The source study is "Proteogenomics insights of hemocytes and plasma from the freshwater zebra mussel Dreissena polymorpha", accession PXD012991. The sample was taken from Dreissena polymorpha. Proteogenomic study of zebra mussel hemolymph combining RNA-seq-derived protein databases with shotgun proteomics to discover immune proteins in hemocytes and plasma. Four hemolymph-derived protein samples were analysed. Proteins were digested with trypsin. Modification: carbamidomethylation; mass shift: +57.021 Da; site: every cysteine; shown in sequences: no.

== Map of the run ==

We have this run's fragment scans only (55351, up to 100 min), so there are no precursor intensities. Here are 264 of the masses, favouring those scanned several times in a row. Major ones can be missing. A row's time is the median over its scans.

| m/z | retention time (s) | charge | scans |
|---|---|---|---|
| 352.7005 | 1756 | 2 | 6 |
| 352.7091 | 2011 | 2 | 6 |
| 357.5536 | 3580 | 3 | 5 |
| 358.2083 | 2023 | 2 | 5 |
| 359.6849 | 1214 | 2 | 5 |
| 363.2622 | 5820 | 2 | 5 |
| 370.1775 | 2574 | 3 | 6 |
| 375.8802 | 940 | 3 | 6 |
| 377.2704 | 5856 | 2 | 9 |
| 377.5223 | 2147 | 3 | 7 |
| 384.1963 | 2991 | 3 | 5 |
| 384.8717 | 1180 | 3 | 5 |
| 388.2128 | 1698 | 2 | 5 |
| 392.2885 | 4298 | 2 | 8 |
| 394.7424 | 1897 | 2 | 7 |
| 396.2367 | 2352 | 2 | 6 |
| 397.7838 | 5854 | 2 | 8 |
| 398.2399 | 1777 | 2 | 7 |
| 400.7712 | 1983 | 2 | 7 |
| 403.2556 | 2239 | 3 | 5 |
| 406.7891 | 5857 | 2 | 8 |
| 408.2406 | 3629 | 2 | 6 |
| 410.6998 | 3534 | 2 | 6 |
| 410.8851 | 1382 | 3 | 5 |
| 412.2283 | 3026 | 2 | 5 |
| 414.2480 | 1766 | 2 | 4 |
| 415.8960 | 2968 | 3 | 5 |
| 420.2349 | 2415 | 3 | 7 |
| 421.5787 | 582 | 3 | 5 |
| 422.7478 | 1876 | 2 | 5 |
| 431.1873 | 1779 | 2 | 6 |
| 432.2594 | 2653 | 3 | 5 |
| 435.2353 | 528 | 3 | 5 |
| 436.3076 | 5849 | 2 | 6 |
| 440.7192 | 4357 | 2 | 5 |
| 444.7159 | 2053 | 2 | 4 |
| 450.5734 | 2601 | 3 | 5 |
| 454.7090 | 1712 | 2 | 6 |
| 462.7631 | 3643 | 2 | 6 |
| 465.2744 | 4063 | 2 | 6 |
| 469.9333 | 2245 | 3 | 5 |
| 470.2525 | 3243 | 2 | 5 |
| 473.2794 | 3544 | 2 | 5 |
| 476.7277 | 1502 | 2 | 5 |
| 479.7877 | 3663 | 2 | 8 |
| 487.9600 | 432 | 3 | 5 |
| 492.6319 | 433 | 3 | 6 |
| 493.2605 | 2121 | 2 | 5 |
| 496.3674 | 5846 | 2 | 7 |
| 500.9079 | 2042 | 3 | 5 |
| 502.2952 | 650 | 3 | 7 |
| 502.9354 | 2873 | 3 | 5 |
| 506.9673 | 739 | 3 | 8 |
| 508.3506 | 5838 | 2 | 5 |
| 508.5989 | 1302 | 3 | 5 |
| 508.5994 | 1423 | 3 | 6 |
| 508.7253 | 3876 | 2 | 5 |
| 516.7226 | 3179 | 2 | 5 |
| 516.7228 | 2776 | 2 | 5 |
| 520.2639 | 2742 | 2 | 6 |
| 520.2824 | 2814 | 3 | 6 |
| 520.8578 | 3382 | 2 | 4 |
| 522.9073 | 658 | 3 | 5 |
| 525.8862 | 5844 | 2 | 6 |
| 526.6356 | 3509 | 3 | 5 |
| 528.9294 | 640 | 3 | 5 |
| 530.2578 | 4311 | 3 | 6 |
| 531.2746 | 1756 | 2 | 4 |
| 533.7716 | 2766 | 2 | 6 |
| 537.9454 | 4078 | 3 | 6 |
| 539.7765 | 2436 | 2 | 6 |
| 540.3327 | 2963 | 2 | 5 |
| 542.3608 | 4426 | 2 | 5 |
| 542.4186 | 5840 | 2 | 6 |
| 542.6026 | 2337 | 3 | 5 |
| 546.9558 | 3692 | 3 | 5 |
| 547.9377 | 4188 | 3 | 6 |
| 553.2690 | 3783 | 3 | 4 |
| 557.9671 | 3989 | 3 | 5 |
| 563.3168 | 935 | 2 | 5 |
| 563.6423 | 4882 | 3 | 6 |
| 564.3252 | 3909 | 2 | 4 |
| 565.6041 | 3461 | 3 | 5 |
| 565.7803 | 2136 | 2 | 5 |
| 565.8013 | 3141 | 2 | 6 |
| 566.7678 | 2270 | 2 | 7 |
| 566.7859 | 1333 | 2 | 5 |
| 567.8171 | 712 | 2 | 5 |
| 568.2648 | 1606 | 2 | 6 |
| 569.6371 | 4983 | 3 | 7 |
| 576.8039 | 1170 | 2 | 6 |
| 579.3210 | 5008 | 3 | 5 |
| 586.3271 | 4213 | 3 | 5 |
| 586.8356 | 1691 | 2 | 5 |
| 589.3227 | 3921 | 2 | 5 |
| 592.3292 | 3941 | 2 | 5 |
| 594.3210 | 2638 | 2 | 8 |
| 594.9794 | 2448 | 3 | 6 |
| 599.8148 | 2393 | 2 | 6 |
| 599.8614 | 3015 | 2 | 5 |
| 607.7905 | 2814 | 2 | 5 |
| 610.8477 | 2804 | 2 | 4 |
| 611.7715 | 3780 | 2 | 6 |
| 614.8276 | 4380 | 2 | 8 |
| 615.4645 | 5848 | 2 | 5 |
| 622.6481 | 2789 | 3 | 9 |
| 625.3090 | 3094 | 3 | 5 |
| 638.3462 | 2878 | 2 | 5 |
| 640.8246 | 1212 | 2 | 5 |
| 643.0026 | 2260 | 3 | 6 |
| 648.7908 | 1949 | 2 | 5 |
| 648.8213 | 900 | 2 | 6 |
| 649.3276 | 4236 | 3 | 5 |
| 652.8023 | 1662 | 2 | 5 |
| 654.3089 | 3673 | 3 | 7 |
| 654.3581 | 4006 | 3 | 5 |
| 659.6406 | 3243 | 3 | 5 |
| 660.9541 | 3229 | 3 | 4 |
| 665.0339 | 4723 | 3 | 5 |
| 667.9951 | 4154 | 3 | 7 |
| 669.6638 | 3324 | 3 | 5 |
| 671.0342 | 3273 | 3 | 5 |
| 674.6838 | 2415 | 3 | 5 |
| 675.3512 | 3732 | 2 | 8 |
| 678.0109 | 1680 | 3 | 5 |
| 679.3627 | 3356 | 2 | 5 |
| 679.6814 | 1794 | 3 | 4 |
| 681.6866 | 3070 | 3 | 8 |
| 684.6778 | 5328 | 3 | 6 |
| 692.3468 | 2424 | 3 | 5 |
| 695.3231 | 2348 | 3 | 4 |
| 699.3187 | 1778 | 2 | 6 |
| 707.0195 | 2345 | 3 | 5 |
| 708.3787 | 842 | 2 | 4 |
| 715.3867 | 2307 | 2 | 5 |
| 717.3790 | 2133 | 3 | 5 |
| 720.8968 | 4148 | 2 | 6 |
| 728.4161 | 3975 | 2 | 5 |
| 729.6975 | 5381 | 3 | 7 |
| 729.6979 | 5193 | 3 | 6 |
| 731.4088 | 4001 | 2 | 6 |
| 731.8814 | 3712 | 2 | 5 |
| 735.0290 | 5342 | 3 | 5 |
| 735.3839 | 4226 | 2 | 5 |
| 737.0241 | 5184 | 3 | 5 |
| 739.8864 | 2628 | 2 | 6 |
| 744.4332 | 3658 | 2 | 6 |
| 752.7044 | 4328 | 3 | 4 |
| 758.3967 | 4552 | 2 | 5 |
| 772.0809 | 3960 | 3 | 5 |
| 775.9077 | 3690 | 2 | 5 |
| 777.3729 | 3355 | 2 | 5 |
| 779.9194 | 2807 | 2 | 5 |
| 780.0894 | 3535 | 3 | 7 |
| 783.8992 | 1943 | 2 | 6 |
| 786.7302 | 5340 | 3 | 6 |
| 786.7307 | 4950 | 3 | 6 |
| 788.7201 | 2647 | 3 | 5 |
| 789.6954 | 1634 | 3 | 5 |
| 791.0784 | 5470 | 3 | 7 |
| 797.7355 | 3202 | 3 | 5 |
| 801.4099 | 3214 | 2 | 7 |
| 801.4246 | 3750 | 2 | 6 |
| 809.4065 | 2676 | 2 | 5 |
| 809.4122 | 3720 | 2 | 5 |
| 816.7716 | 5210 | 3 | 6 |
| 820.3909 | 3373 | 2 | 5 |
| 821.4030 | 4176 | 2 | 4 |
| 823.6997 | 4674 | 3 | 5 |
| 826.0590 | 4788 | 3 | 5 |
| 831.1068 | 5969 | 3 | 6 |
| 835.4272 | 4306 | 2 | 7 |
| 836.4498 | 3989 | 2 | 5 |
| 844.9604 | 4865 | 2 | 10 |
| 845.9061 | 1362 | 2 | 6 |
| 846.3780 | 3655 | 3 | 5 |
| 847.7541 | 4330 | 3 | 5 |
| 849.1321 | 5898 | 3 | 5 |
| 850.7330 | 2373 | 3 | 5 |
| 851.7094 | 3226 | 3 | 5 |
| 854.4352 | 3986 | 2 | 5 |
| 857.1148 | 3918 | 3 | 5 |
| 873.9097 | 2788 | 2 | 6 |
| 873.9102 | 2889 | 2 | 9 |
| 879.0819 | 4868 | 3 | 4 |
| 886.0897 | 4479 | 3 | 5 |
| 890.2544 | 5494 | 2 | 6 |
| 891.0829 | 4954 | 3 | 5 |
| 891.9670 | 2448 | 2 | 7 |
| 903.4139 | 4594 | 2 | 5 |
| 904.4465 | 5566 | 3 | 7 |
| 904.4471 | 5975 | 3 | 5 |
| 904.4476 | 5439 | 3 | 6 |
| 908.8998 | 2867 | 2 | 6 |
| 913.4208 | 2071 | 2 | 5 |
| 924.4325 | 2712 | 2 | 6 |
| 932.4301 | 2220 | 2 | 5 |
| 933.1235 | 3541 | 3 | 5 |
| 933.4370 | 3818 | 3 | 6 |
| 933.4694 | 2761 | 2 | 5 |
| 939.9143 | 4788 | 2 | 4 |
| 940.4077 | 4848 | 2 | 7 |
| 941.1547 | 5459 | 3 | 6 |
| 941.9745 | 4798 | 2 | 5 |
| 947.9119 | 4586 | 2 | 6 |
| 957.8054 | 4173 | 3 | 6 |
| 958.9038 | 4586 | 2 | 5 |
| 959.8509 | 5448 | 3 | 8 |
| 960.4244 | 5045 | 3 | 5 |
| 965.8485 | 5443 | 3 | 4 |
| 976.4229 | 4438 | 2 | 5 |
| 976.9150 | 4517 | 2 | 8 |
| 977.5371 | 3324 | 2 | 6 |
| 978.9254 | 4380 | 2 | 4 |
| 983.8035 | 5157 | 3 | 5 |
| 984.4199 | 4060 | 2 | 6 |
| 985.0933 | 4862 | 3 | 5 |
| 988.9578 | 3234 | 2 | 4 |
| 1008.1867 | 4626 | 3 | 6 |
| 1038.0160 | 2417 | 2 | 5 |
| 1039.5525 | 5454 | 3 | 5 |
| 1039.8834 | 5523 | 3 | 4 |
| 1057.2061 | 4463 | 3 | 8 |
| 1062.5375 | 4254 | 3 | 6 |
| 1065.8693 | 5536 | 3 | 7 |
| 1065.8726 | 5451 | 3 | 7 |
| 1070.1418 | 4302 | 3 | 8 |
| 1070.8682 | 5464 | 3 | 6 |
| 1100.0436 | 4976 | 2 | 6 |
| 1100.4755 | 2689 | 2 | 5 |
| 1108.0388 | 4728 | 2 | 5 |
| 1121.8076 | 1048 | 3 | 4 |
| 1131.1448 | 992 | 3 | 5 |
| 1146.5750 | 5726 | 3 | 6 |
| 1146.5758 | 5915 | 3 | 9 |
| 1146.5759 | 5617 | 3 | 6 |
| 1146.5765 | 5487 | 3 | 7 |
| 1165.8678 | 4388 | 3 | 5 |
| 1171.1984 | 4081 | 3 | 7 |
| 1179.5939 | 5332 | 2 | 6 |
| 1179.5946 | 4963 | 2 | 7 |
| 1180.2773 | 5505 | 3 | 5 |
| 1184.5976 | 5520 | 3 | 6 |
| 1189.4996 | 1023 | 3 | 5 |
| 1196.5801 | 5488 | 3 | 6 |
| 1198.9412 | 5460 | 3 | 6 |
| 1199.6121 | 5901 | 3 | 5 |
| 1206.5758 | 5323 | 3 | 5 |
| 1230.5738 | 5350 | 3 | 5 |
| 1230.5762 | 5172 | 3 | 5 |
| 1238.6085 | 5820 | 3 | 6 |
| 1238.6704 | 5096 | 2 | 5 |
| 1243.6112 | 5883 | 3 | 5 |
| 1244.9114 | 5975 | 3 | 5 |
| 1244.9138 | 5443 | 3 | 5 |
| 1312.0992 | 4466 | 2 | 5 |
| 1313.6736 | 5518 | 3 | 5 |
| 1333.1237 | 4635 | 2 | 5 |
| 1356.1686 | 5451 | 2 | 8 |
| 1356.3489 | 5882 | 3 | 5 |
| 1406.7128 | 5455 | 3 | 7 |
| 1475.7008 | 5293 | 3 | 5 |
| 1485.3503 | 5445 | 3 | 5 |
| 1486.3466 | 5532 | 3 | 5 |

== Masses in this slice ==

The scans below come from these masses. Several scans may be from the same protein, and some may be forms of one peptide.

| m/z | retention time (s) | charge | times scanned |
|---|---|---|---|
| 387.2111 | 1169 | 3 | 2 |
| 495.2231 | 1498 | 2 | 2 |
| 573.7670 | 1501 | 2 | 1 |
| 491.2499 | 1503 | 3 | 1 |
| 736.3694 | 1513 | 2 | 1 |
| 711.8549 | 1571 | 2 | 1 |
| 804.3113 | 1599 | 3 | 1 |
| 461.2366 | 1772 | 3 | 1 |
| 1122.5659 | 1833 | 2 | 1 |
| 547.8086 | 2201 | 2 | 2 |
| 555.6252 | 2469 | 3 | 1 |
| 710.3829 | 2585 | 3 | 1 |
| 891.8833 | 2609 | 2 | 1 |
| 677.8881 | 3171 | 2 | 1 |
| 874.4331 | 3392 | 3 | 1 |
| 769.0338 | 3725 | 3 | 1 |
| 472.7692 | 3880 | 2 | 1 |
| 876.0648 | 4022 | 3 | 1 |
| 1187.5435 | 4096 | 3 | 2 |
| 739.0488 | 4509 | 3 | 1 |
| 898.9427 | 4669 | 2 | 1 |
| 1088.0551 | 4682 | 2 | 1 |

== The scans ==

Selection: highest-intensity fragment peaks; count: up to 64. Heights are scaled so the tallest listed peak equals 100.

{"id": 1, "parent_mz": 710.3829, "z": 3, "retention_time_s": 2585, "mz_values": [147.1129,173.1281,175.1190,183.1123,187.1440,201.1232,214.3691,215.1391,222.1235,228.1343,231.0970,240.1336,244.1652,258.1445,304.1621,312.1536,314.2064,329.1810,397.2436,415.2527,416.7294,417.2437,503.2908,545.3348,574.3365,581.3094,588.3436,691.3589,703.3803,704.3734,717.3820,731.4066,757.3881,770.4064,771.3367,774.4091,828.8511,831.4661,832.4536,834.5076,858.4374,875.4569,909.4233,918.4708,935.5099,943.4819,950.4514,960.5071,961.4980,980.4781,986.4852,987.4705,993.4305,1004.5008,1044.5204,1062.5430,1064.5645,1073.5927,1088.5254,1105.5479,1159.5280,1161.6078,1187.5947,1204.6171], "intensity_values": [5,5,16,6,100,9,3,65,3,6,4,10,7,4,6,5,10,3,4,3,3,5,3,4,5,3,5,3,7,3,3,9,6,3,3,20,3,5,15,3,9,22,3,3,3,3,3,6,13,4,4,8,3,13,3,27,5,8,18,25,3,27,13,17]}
Fragment assignments: 175.1190 y(1), 503.2908 y(5), 574.3365 y(6), 703.3803 y(7), 831.4661 y(8), 960.5071 y(9), 1073.5927 y(10), 935.5099 y(17) 2+, 258.1445 b(2), 329.1810 b(3), 943.4819 y(9)-NH3, 770.4064 y(14)-NH3 2+, 240.1336 b(2)-H2O, 312.1536 b(3)-NH3, 704.3734 b(12)-NH3 2+
Suggested sequence: EKAELQQQVLEKEASVAAR isolated at M+2, probability 45% / EKAELQQQ[Deamidated]VLEKEASVAAR isolated at M+1, probability 15% / EKAELQQ[Deamidated]QVLEKEASVAAR isolated at M+1, probability 15% / EKAELQ[Deamidated]QQVLEKEASVAAR isolated at M+1, probability 10%

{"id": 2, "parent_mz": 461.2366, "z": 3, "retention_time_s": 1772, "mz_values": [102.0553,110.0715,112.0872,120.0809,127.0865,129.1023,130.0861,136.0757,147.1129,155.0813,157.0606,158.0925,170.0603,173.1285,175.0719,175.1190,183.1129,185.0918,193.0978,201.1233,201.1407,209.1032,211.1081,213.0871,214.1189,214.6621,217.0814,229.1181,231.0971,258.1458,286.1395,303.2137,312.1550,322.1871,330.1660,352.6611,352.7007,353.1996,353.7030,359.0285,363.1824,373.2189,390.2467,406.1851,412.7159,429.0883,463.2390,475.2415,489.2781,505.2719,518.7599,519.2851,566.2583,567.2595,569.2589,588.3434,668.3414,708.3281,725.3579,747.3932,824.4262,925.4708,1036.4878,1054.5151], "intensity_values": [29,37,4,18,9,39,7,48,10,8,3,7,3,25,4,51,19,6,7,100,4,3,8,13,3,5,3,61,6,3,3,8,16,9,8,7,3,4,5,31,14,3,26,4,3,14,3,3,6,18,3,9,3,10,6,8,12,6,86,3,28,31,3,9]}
Fragment assignments: 175.1190 y(1), 303.2137 y(2), 390.2467 y(3), 505.2719 y(4), 668.3414 y(5), 725.3579 y(6), 363.1824 y(6) 2+, 824.4262 y(7), 412.7159 y(7) 2+, 925.4708 y(8), 463.2390 y(8) 2+, 1054.5151 y(9), 229.1181 b(2), 158.0925 y(1)-NH3, 373.2189 y(3)-NH3, 708.3281 y(6)-NH3, 518.7599 y(9)-H2O 2+, 211.1081 b(2)-H2O, 201.1233 a(2), 213.0871 internal ET-H2O, 231.0971 internal ET, 258.1458 internal TVG, 312.1550 internal VET-H2O, 330.1660 internal VET, 102.0553 imm(E), 112.0872 imm(R-NH3), 136.0757 imm(Y)
Suggested sequence: VEVETVGYDSKR, probability 99%

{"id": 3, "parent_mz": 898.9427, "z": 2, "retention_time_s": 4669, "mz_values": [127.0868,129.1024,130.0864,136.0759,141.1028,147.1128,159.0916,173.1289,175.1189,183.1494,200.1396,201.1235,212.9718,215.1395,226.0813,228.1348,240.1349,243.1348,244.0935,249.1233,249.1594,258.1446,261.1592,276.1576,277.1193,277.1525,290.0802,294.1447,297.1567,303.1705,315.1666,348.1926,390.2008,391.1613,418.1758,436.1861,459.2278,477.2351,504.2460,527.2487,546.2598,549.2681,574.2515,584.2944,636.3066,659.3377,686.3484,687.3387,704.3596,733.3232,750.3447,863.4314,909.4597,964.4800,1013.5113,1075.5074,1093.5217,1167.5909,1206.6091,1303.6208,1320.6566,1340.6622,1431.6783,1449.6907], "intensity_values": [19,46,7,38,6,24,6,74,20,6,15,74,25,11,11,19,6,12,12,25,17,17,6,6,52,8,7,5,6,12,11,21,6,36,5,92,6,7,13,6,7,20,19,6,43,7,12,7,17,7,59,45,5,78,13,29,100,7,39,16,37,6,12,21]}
Fragment assignments: 147.1128 y(1), 261.1592 y(2), 348.1926 y(3), 477.2351 y(4), 750.3447 y(6), 863.4314 y(7), 1320.6566 b(10), 1449.6907 b(11), 129.1024 y(1)-H2O, 130.0864 y(1)-NH3, 459.2278 y(4)-H2O, 733.3232 y(6)-NH3, 1075.5074 y(9)-CH4SO, 1303.6208 b(10)-NH3, 1431.6783 b(11)-H2O
Suggested sequence: KRMELEM[Oxidation]LCLESNK, probability 45% / KRM[Oxidation]ELEMLCLESNK, probability 20%

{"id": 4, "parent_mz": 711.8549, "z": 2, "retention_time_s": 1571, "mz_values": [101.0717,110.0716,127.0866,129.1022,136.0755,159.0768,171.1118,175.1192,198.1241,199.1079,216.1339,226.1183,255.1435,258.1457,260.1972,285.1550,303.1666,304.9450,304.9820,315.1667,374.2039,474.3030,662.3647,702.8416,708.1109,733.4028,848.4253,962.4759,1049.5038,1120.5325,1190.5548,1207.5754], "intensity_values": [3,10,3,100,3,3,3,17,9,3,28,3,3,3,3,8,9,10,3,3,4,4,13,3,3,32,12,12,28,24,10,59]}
Fragment assignments: 175.1192 y(1), 474.3030 y(4), 662.3647 y(6), 733.4028 y(7), 848.4253 y(8), 962.4759 y(9), 1049.5038 y(10), 1120.5325 y(11), 1207.5754 y(12), 216.1339 b(2), 303.1666 b(3), 374.2039 b(4), 1190.5548 y(12)-NH3, 198.1241 b(2)-H2O, 199.1079 b(2)-NH3, 285.1550 b(3)-H2O, 702.8416 precursor-H2O 2+, 159.0768 internal SA
Suggested sequence: SKSASNDAGMSIVR, probability 99%

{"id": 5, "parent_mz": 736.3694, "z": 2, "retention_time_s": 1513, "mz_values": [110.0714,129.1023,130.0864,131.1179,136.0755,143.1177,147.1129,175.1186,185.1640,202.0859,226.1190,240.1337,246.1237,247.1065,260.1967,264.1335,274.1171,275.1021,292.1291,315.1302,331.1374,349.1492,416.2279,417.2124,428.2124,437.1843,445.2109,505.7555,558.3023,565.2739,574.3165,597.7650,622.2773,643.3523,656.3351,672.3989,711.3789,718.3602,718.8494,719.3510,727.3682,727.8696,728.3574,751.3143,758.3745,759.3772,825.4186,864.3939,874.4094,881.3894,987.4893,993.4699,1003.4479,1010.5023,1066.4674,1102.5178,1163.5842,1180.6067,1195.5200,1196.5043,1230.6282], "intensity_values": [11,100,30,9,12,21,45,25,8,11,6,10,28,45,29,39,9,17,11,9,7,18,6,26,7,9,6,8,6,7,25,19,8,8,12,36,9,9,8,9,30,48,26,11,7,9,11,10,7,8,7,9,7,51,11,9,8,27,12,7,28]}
Fragment assignments: 147.1129 y(1), 260.1967 y(2), 574.3165 y(5), 711.3789 y(6), 825.4186 y(7), 1010.5023 y(9), 505.7555 y(9) 2+, 1180.6067 y(11), 292.1291 b(2), 349.1492 b(3), 129.1023 y(1)-H2O, 130.0864 y(1)-NH3, 993.4699 y(9)-NH3, 1163.5842 y(11)-NH3, 274.1171 b(2)-H2O, 275.1021 b(2)-NH3, 331.1374 b(3)-H2O, 445.2109 b(4)-NH3, 881.3894 b(8)-NH3, 1066.4674 b(10)-NH3, 1195.5200 b(11)-NH3, 597.7650 b(11)-H2O 2+, 264.1335 a(2), 727.3682 precursor-H2O 2+, 315.1302 internal GQE, 428.2124 internal GQEI, 110.0714 imm(H), 136.0755 imm(Y), 727.8696 precursor-H2O 2+ iso1
Suggested sequence: QYGIGQNHGQEIK, probability 99%

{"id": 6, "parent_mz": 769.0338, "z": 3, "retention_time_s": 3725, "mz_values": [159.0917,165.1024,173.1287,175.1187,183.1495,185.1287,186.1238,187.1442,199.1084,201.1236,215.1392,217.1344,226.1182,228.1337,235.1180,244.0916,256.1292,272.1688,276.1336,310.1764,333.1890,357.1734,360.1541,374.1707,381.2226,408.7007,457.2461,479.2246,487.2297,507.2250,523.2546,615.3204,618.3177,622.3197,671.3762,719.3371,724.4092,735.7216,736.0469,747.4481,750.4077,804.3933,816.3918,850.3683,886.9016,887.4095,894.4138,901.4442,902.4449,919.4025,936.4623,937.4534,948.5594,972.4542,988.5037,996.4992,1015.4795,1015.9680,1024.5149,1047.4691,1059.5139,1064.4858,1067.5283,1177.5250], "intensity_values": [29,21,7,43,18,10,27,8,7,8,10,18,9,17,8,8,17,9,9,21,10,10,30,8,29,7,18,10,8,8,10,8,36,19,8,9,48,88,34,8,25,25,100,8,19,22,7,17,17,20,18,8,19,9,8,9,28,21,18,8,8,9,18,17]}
Fragment assignments: 310.1764 y(2), 457.2461 y(3), 719.3371 y(5), 816.3918 y(6), 408.7007 y(6) 2+, 523.2546 y(8) 2+, 186.1238 b(2), 487.2297 b(4), 615.3204 b(5), 988.5037 b(8), 1059.5139 b(9), 360.1541 internal PFD, 374.1707 internal PFE, 507.2250 internal PFDF, 159.0917 imm(W)
Suggested sequence: GKWDKPFEASNTQPFDFYK, probability 99%

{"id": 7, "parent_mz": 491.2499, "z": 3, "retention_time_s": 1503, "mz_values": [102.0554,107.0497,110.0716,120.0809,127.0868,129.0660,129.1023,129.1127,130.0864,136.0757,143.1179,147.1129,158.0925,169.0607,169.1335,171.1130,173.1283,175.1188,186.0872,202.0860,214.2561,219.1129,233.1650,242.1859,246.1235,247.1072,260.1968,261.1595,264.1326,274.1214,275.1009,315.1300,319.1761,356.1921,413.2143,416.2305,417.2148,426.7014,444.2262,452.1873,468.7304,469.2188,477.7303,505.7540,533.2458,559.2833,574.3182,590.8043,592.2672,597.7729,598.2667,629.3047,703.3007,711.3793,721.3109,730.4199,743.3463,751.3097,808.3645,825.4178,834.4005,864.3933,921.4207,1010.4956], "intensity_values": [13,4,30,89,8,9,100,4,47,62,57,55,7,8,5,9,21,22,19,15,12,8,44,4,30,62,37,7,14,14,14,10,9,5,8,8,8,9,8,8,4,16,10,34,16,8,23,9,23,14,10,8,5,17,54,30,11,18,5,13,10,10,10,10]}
Same neutral mass as scan 5, at another charge and at about the same time. The peaks in common include that scan's y(1), y(2), y(5), y(6), y(7), y(9) and y(9) 2+.
Fragment assignments: 147.1129 y(1), 260.1968 y(2), 574.3182 y(5), 711.3793 y(6), 356.1921 y(6) 2+, 825.4178 y(7), 413.2143 y(7) 2+, 1010.4956 y(9), 505.7540 y(9) 2+, 590.8043 y(11) 2+, 129.1023 y(1)-H2O, 130.0864 y(1)-NH3, 242.1859 y(2)-H2O, 468.7304 y(8)-NH3 2+, 274.1214 b(2)-H2O, 275.1009 b(2)-NH3, 444.2262 b(4)-H2O, 629.3047 b(6)-H2O, 743.3463 b(7)-H2O, 469.2188 b(9)-H2O 2+, 533.2458 b(10)-H2O 2+, 597.7729 b(11)-H2O 2+, 264.1326 a(2), 315.1300 internal GQE, 452.1873 internal HGQE, 102.0554 imm(E), 110.0716 imm(H), 136.0757 imm(Y)
Suggested sequence: QYGIGQNHGQEIK, probability 99%

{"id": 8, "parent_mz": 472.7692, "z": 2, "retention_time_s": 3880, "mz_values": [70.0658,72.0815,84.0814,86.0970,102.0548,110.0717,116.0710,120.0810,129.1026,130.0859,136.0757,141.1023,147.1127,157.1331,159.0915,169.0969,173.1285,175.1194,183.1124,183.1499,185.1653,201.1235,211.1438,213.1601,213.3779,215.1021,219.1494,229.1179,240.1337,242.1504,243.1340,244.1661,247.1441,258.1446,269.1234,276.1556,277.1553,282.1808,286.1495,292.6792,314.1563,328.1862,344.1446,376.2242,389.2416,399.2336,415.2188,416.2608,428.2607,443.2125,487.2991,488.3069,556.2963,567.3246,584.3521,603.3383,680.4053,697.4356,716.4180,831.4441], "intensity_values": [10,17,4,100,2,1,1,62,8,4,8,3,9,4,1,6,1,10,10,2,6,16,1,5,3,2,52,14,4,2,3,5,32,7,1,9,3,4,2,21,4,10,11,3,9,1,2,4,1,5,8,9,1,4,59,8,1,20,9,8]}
Fragment assignments: 147.1127 y(1), 276.1556 y(2), 389.2416 y(3), 488.3069 y(4), 603.3383 y(5), 716.4180 y(6), 831.4441 y(7), 229.1179 b(2), 556.2963 b(5), 129.1026 y(1)-H2O, 130.0859 y(1)-NH3, 258.1446 y(2)-H2O, 201.1235 a(2), 328.1862 internal LDV, 344.1446 internal DLD, 443.2125 internal DLDV, 72.0815 imm(V), 84.0814 imm(K-NH3), 86.0970 imm(L/I), 102.0548 imm(E)
Suggested sequence: LDLDVLEK, probability 99%
Probable co-eluting peptide: FVLPALQR, 2+, precursor 472.29. Ions: 175.1194 y(1), 247.1441 b(2), 416.2608 y(3), 487.2991 y(4), 584.3521 y(5), 697.4356 y(6)

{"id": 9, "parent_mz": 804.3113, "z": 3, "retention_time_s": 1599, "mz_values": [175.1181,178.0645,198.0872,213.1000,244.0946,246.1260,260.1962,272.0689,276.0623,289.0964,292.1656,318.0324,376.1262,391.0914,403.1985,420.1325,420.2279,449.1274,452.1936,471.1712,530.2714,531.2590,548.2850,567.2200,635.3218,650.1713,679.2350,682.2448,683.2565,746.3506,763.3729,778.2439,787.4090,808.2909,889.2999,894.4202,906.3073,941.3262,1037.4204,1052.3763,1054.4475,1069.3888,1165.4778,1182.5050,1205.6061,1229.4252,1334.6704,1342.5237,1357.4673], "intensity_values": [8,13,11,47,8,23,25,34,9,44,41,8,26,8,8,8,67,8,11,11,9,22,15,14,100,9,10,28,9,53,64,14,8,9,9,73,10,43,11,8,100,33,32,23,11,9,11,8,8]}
Fragment assignments: 260.1962 y(2), 420.2279 y(3), 548.2850 y(4), 635.3218 y(5), 763.3729 y(6), 894.4202 y(7), 1054.4475 y(8), 1182.5050 y(9), 1342.5237 y(10), 292.1656 b(2), 452.1936 b(3), 567.2200 b(4), 682.2448 b(5), 941.3262 b(8), 471.1712 b(8) 2+, 1069.3888 b(9), 1229.4252 b(10), 1357.4673 b(11), 679.2350 b(11) 2+, 403.1985 y(3)-NH3, 530.2714 y(4)-H2O, 531.2590 y(4)-NH3, 746.3506 y(6)-NH3, 1037.4204 y(8)-NH3, 1165.4778 y(9)-NH3, 808.2909 b(7)-H2O, 1052.3763 b(9)-NH3, 244.0946 internal DQ, 276.0623 internal CD, 289.0964 internal QC, 376.1262 internal SQC, 391.0914 internal CDD, 449.1274 internal CQC
Suggested sequence: YKCDDGSDQCQCMQSQCIK, probability 99%

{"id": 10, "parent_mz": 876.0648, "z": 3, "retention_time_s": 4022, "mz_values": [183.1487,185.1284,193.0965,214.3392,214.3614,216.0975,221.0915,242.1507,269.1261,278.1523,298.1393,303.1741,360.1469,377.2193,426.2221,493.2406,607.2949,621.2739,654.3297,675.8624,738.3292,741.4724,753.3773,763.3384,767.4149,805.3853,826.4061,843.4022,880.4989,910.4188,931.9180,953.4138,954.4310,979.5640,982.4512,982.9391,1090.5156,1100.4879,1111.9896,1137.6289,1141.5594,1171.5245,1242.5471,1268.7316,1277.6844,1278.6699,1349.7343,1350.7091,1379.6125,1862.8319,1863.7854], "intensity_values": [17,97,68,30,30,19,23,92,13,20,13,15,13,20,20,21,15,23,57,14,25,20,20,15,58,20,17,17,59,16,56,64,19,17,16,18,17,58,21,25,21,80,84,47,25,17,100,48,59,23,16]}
Fragment assignments: 278.1523 y(2), 493.2406 y(4), 607.2949 y(5), 738.3292 y(6), 953.4138 y(8), 1100.4879 y(9), 1171.5245 y(10), 1242.5471 y(11), 1379.6125 y(12), 1862.8319 y(16), 931.9180 y(16) 2+, 982.4512 y(17) 2+, 185.1284 b(2), 242.1507 b(3), 843.4022 b(9)-H2O, 193.0965 internal GY-CO, 216.0975 internal NT, 221.0915 internal GY, 298.1393 internal PAE, 621.2739 internal PAEWH
Suggested sequence: ALGYSGNTPAEWHAAFSQMNSQMK, probability 99%

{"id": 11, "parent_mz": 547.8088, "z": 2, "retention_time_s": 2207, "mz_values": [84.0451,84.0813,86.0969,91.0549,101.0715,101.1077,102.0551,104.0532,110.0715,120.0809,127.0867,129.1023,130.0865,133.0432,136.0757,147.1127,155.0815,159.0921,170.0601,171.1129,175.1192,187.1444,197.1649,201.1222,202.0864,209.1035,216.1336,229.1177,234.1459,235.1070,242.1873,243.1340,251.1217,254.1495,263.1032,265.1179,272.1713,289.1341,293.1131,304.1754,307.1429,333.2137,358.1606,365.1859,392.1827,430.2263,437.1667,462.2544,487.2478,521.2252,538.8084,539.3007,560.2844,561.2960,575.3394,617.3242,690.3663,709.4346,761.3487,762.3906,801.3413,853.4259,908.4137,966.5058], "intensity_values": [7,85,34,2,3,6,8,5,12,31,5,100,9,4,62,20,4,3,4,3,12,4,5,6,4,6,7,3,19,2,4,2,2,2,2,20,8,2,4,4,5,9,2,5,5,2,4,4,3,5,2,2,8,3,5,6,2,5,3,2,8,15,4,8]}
Fragment assignments: 147.1127 y(1), 234.1459 y(2), 333.2137 y(3), 462.2544 y(4), 575.3394 y(5), 690.3663 y(6), 853.4259 y(7), 966.5058 y(8), 242.1873 b(2), 762.3906 b(6), 129.1023 y(1)-H2O, 130.0865 y(1)-NH3, 216.1336 y(2)-H2O, 101.1077 a(1), 538.8084 precursor-H2O 2+, 539.3007 precursor-NH3 2+, 358.1606 internal DIE, 392.1827 internal LYD, 521.2252 internal YDIE, 84.0451 imm(E-H2O), 84.0813 imm(K-NH3), 86.0969 imm(L/I), 102.0551 imm(E), 136.0757 imm(Y)
Suggested sequence: KLYDIEVSK, probability 99%

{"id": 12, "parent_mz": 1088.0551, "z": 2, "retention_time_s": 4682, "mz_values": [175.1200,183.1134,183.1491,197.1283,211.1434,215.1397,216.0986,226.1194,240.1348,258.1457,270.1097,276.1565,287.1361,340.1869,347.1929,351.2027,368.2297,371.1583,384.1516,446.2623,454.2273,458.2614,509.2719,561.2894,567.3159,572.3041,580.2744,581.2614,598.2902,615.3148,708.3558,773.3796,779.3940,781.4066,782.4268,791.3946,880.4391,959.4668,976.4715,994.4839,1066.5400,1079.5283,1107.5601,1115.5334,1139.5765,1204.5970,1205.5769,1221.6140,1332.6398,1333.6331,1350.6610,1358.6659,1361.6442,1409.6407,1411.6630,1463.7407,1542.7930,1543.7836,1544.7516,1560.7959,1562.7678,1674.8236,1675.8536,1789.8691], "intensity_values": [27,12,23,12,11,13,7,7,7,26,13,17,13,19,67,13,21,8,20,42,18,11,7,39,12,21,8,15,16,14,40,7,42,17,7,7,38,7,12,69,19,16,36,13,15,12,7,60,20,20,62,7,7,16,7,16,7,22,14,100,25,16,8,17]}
Fragment assignments: -
Suggested sequence: no reliable match

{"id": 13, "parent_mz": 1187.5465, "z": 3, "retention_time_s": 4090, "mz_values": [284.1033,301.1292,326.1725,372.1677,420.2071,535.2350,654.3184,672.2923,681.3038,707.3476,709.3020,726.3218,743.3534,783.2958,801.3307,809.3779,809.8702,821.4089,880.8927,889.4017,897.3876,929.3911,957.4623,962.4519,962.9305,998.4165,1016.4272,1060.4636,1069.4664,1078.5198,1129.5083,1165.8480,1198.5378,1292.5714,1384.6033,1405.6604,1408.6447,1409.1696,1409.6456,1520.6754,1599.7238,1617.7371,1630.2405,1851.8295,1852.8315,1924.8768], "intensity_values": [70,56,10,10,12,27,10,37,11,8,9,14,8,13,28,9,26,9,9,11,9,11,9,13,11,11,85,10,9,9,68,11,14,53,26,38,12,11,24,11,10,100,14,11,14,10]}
Fragment assignments: -
Suggested sequence: unassigned

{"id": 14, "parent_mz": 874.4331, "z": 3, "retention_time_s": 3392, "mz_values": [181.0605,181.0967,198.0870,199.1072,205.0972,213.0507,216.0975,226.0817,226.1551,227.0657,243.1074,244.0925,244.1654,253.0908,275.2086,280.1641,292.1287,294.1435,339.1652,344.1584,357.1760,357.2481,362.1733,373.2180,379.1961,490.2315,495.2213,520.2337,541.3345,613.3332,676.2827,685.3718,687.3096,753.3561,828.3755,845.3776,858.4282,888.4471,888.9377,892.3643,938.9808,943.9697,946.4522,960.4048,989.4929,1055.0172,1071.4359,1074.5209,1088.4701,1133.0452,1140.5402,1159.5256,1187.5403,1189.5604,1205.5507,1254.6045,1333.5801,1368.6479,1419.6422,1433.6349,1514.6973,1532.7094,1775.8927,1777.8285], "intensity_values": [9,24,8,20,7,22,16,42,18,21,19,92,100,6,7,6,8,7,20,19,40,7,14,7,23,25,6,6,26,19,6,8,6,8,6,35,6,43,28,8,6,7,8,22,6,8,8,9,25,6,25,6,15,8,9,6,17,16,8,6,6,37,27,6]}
Fragment assignments: 244.1654 y(2), 357.2481 y(3), 1775.8927 y(16), 888.4471 y(16) 2+, 1133.0452 y(20) 2+, 244.0925 b(2), 357.1760 b(3), 1189.5604 b(21) 2+, 226.1551 y(2)-H2O, 943.9697 y(17)-NH3 2+, 226.0817 b(2)-H2O, 227.0657 b(2)-NH3, 339.1652 b(3)-H2O, 828.3755 b(7)-H2O, 216.0975 a(2), 344.1584 internal PTY-H2O, 362.1733 internal PTY, 490.2315 internal PTYQ
Suggested sequence: QDIPTYQPGTYQETDKN[Deamidated]GNLLPK, probability 40% / QDIPTYQPGTYQETDKNGN[Deamidated]LLPK, probability 10%

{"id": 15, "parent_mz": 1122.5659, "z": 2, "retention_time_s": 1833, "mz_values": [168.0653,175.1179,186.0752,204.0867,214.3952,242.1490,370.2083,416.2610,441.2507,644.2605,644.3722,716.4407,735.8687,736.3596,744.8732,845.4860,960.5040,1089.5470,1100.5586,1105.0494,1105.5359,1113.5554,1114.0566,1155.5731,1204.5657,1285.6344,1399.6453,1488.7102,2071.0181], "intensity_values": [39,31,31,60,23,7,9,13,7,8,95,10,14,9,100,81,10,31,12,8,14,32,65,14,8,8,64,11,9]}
Fragment assignments: 175.1179 y(1), 716.4407 y(6), 845.4860 y(7), 960.5040 y(8), 1089.5470 y(9), 1204.5657 y(10), 744.8732 y(12) 2+, 242.1490 b(2), 370.2083 b(3), 441.2507 b(4), 1155.5731 b(10), 1399.6453 b(12), 735.8687 y(12)-H2O 2+, 736.3596 y(12)-NH3 2+, 1113.5554 precursor-H2O 2+, 1114.0566 precursor-NH3 2+
Suggested sequence: LQQALSDQRDEDEKITQAR, probability 99%

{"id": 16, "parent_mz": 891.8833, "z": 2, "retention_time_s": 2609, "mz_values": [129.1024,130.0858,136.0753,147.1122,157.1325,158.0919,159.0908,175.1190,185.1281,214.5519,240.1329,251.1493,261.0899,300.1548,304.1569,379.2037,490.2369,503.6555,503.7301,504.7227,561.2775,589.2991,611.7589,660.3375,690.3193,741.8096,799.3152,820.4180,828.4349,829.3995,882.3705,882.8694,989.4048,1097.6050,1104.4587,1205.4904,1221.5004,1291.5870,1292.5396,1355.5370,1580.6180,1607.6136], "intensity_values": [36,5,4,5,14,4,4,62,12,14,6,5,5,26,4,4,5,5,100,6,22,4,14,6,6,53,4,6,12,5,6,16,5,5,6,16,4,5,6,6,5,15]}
Fragment assignments: 175.1190 y(1), 304.1569 y(2), 490.2369 y(3), 561.2775 y(4), 690.3193 y(5), 503.7301 y(7) 2+, 611.7589 y(9) 2+, 741.8096 y(11) 2+, 799.3152 y(12) 2+, 185.1281 b(2), 300.1548 b(3), 1221.5004 b(10), 1292.5396 b(11), 158.0919 y(1)-NH3, 829.3995 y(6)-NH3, 1104.4587 y(8)-NH3, 1205.4904 y(9)-NH3, 1580.6180 y(12)-NH3, 157.1325 a(2), 882.3705 precursor-H2O 2+, 882.8694 precursor-NH3 2+, 261.0899 internal ME, 159.0908 imm(W)
Suggested sequence: LADMETDCREAWER isolated at M+1, probability 99%

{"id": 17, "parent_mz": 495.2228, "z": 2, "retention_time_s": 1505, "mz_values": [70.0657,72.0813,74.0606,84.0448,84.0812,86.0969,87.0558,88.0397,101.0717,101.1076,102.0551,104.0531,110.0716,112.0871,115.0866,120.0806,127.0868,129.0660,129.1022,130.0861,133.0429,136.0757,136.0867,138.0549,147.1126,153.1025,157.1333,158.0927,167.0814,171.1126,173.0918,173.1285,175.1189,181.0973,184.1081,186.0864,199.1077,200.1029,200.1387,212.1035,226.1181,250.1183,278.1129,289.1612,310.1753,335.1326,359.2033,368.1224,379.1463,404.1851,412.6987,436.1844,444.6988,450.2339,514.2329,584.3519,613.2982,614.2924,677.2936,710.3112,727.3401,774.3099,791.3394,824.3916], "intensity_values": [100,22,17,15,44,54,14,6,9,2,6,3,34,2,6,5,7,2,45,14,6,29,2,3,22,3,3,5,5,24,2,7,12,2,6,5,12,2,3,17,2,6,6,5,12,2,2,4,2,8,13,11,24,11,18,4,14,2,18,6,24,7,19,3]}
Fragment assignments: 147.1126 y(1), 310.1753 y(2), 514.2329 y(4), 677.2936 y(5), 791.3394 y(6), 444.6988 y(7) 2+, 199.1077 b(2), 129.1022 y(1)-H2O, 130.0861 y(1)-NH3, 450.2339 y(4)-CH4SO, 613.2982 y(5)-CH4SO, 727.3401 y(6)-CH4SO, 774.3099 y(6)-NH3, 824.3916 y(7)-CH4SO, 412.6987 y(7)-CH4SO 2+, 436.1844 y(7)-NH3 2+, 181.0973 b(2)-H2O, 74.0606 a(1), 171.1126 a(2), 184.1081 internal PN-CO, 212.1035 internal PN, 250.1183 internal NY-CO, 278.1129 internal NY, 335.1326 internal NYG, 70.0657 imm(P), 84.0812 imm(K-NH3), 87.0558 imm(N), 101.1076 imm(K), 104.0531 imm(M), 136.0757 imm(Y)
Suggested sequence: TPNYGM[Oxidation]YK, probability 99%

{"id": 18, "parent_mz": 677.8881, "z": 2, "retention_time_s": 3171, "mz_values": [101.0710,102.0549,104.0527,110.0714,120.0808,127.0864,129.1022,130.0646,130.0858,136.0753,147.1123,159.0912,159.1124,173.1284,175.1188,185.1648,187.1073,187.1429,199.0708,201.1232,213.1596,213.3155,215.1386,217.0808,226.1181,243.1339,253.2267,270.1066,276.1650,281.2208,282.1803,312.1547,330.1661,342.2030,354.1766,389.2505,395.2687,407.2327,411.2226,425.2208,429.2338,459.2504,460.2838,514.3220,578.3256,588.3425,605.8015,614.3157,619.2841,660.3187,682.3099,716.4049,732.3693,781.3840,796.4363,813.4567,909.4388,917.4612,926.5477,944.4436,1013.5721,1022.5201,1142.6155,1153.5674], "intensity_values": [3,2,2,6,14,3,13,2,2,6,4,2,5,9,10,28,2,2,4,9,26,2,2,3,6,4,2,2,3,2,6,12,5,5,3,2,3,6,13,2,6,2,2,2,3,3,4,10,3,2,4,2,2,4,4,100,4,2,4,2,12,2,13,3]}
Fragment assignments: 175.1188 y(1), 276.1650 y(2), 389.2505 y(3), 460.2838 y(4), 588.3425 y(5), 716.4049 y(6), 813.4567 y(7), 407.2327 y(7) 2+, 926.5477 y(8), 1013.5721 y(9), 1142.6155 y(10), 213.1596 b(2), 342.2030 b(3), 429.2338 b(4), 796.4363 y(7)-NH3, 411.2226 b(4)-H2O, 185.1648 a(2), 187.1429 internal LT-CO, 199.0708 internal ES-H2O, 215.1386 internal LT, 217.0808 internal ES, 226.1181 internal PQ, 243.1339 internal LE, 312.1547 internal LES-H2O, 330.1661 internal LES, 354.1766 internal PQQ, 101.0710 imm(Q), 102.0549 imm(E)
Suggested sequence: VLESIPQQALTR, probability 99%
Probable co-eluting peptide: TVMLQVGESAYR, 2+, precursor 677.35. Ions: 201.1232 b(2), 682.3099 y(6), 781.3840 y(7), 909.4388 y(8), 1022.5201 y(9), 1153.5674 y(10)

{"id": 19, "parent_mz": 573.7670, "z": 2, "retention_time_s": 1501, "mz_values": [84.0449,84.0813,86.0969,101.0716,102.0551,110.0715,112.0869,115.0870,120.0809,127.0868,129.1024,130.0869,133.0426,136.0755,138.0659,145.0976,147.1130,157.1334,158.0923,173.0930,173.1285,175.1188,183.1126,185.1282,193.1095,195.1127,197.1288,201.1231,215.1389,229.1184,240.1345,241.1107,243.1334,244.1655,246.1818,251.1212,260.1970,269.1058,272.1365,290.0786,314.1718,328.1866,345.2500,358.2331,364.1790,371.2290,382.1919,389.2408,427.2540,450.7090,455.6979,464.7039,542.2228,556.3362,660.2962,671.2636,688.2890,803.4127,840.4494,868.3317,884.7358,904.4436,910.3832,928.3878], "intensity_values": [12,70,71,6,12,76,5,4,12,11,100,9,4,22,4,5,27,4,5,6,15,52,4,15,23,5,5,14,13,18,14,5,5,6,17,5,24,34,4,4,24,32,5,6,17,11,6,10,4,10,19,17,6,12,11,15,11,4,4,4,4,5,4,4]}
Fragment assignments: 269.1058 b(2), 382.1919 b(3), 542.2228 b(4), 671.2636 b(5), 928.3878 b(7), 464.7039 b(7) 2+, 201.1231 y(2)-H2O, 364.1790 b(3)-H2O, 910.3832 b(7)-H2O, 455.6979 b(7)-H2O 2+, 241.1107 a(2), 371.2290 internal KEI, 84.0449 imm(E-H2O), 84.0813 imm(K-NH3), 86.0969 imm(L/I), 102.0551 imm(E), 110.0715 imm(H), 133.0426 imm(C(cam))
Suggested sequence: HMLCEKEIS, probability 95%

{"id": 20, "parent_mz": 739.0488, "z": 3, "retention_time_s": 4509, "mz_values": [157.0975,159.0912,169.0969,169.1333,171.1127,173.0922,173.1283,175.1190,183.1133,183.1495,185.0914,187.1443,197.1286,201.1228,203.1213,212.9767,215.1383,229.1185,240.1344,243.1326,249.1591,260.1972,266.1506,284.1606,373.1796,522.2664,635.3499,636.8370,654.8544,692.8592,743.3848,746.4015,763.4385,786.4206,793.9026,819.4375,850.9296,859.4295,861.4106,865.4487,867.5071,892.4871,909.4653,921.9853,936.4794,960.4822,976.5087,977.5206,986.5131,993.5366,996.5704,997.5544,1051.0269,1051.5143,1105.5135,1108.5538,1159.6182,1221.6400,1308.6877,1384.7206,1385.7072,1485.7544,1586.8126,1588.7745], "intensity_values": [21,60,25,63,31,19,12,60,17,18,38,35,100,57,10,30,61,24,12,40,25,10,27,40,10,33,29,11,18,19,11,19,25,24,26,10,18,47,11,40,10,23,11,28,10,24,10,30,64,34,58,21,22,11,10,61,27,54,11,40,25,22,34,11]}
Fragment assignments: 175.1190 y(1), 522.2664 y(4), 635.3499 y(5), 763.4385 y(6), 892.4871 y(7), 993.5366 y(8), 1108.5538 y(9), 1221.6400 y(10), 1384.7206 y(11), 692.8592 y(11) 2+, 1485.7544 y(12), 743.3848 y(12) 2+, 1586.8126 y(13), 793.9026 y(13) 2+, 859.4295 y(14) 2+, 1051.5143 y(18) 2+, 215.1383 b(2), 976.5087 y(8)-NH3, 850.9296 y(14)-NH3 2+, 197.1286 b(2)-H2O, 284.1606 b(3)-H2O, 187.1443 a(2), 157.0975 internal SP-CO, 185.0914 internal SP, 201.1228 internal LD-CO, 229.1185 internal LD
Suggested sequence: LTSPVMTTYLDTEKIAFER, probability 99%

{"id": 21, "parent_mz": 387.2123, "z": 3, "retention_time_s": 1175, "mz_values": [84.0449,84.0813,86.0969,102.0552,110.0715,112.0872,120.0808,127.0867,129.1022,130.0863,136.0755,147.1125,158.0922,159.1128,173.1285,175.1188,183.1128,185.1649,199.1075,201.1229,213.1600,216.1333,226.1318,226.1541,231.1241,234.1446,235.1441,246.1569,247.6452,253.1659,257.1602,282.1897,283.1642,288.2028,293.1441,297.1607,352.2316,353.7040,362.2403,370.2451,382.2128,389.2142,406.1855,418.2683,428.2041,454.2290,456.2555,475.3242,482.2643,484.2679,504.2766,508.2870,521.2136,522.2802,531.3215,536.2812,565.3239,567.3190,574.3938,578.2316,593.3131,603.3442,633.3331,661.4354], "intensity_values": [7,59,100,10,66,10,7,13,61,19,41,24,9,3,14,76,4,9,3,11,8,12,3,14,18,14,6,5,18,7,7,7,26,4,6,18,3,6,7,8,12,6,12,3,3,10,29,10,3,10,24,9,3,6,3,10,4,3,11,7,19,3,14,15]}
Fragment assignments: 147.1125 y(1), 234.1446 y(2), 199.1075 y(3) 2+, 454.2290 y(4), 456.2555 b(4), 593.3131 b(5), 297.1607 b(5) 2+, 353.7040 b(6) 2+, 382.2128 b(7) 2+, 129.1022 y(1)-H2O, 130.0863 y(1)-NH3, 216.1333 y(2)-H2O, 565.3239 a(5), 84.0449 imm(E-H2O), 84.0813 imm(K-NH3), 86.0969 imm(L/I), 102.0552 imm(E), 110.0715 imm(H), 112.0872 imm(R-NH3), 136.0755 imm(Y)
Suggested sequence: RELGHLGYSK, probability 99%

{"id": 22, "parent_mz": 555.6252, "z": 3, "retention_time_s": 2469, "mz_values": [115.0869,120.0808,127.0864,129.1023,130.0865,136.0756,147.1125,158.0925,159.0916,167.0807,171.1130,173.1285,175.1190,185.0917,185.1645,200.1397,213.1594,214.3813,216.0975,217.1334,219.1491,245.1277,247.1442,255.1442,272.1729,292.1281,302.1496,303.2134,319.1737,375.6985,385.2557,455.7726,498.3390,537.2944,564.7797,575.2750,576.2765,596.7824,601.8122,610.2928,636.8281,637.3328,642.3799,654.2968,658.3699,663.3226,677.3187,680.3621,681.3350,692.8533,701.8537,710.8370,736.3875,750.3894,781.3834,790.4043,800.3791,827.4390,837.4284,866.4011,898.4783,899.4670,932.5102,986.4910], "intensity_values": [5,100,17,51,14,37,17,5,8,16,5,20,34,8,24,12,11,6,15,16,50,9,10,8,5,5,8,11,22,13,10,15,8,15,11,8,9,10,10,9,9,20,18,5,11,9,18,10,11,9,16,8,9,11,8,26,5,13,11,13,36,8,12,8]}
Fragment assignments: 175.1190 y(1), 272.1729 y(2), 385.2557 y(3), 498.3390 y(4), 658.3699 y(5), 750.3894 b(6), 375.6985 b(6) 2+, 158.0925 y(1)-NH3, 255.1442 y(2)-NH3
Suggested sequence: HRLEVDQECILPR, probability 90%

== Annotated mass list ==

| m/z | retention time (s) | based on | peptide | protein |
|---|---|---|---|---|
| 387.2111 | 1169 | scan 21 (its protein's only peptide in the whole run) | RELGHLGYSK | Cytochrome b-c1 complex subunit 8 (A0A9D4KL70) (rests on one peptide) |
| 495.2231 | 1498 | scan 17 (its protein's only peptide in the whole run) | TPNYGM[Oxidation]YK | Cellulase (A0A9D4CH08) (rests on one peptide) |
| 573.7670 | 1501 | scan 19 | HMLCEKEIS | C-type lectin domain-containing protein (A0A9D4GPR0) |
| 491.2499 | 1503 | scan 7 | QYGIGQNHGQEIK | Alpha-macroglobulin receptor-binding domain-containing protein (A0A9D4DN83) |
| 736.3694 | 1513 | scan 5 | QYGIGQNHGQEIK | Alpha-macroglobulin receptor-binding domain-containing protein (A0A9D4DN83) |
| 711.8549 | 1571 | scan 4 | SKSASNDAGMSIVR | Alpha-macroglobulin receptor-binding domain-containing protein (A0A9D4DN83) |
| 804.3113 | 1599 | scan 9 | YKCDDGSDQCQCMQSQCIK | Alpha-macroglobulin receptor-binding domain-containing protein (A0A9D4DN83) |
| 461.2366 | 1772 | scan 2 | VEVETVGYDSKR | Alpha-macroglobulin receptor-binding domain-containing protein (A0A9D4DN83) |
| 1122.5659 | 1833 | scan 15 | LQQALSDQRDEDEKITQAR | MICOS complex subunit MIC60 (A0A9D4EQH3) |
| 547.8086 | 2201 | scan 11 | KLYDIEVSK | Large ribosomal subunit protein uL23 N-terminal domain-containing protein (A0A9D4EG16) |
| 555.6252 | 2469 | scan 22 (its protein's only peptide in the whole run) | HRLEVDQECILPR | Protein farnesyltransferase subunit beta (A0A9D4JMT9) (rests on one peptide) |
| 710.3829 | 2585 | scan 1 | EKAELQQQVLEKEASVAAR isolated at M+2 (uncertain) | MICOS complex subunit MIC60 (A0A9D4EQH3) |
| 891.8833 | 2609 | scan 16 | LADMETDCREAWER isolated at M+1 | MICOS complex subunit MIC60 (A0A9D4EQH3) |
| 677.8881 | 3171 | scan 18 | VLESIPQQALTR | a variant or close relative of MICOS complex subunit MIC60 (A0A9D4EQH3) |
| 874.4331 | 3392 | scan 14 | QDIPTYQPGTYQETDKN[Deamidated]GNLLPK (only a guess) | MICOS complex subunit MIC60 (A0A9D4EQH3), if the peptide is right |
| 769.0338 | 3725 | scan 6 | GKWDKPFEASNTQPFDFYK | Serpin domain-containing protein (A0A9D4INI1) |
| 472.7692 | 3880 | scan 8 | LDLDVLEK | Serpin domain-containing protein (A0A9D4INI1) |
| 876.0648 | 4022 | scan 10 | ALGYSGNTPAEWHAAFSQMNSQMK | Serpin domain-containing protein (A0A9D4INI1) |
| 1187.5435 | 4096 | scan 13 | no label | - |
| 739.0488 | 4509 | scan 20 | LTSPVMTTYLDTEKIAFER | Ankyrin repeat domain-containing protein (A0A9D4N2V2) |
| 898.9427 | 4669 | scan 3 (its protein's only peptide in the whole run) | KRMELEM[Oxidation]LCLESNK (only a guess) | Uncharacterized protein (A0A9D3YRB1), if the peptide is right (rests on one peptide) |
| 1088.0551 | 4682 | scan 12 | no label | - |

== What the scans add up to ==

- Scans 1, 15, 16 and 18: 4 peptides of MICOS complex subunit MIC60 (DPMN_163049, A0A9D4EQH3) or of its close relatives. Scan 14 may belong here too.
- Scans 2, 4, 5, 7 and 9: 4 peptides of Alpha-macroglobulin receptor-binding domain-containing protein (DPMN_187016, A0A9D4DN83). These scans cover residues 115-128, 213-244 and 292-303 of its 332 residues.
- Scans 6, 8 and 10: 3 peptides of Serpin domain-containing protein (DPMN_160153, A0A9D4INI1). These scans cover residues 53-76, 97-104 and 170-188 of its 378 residues.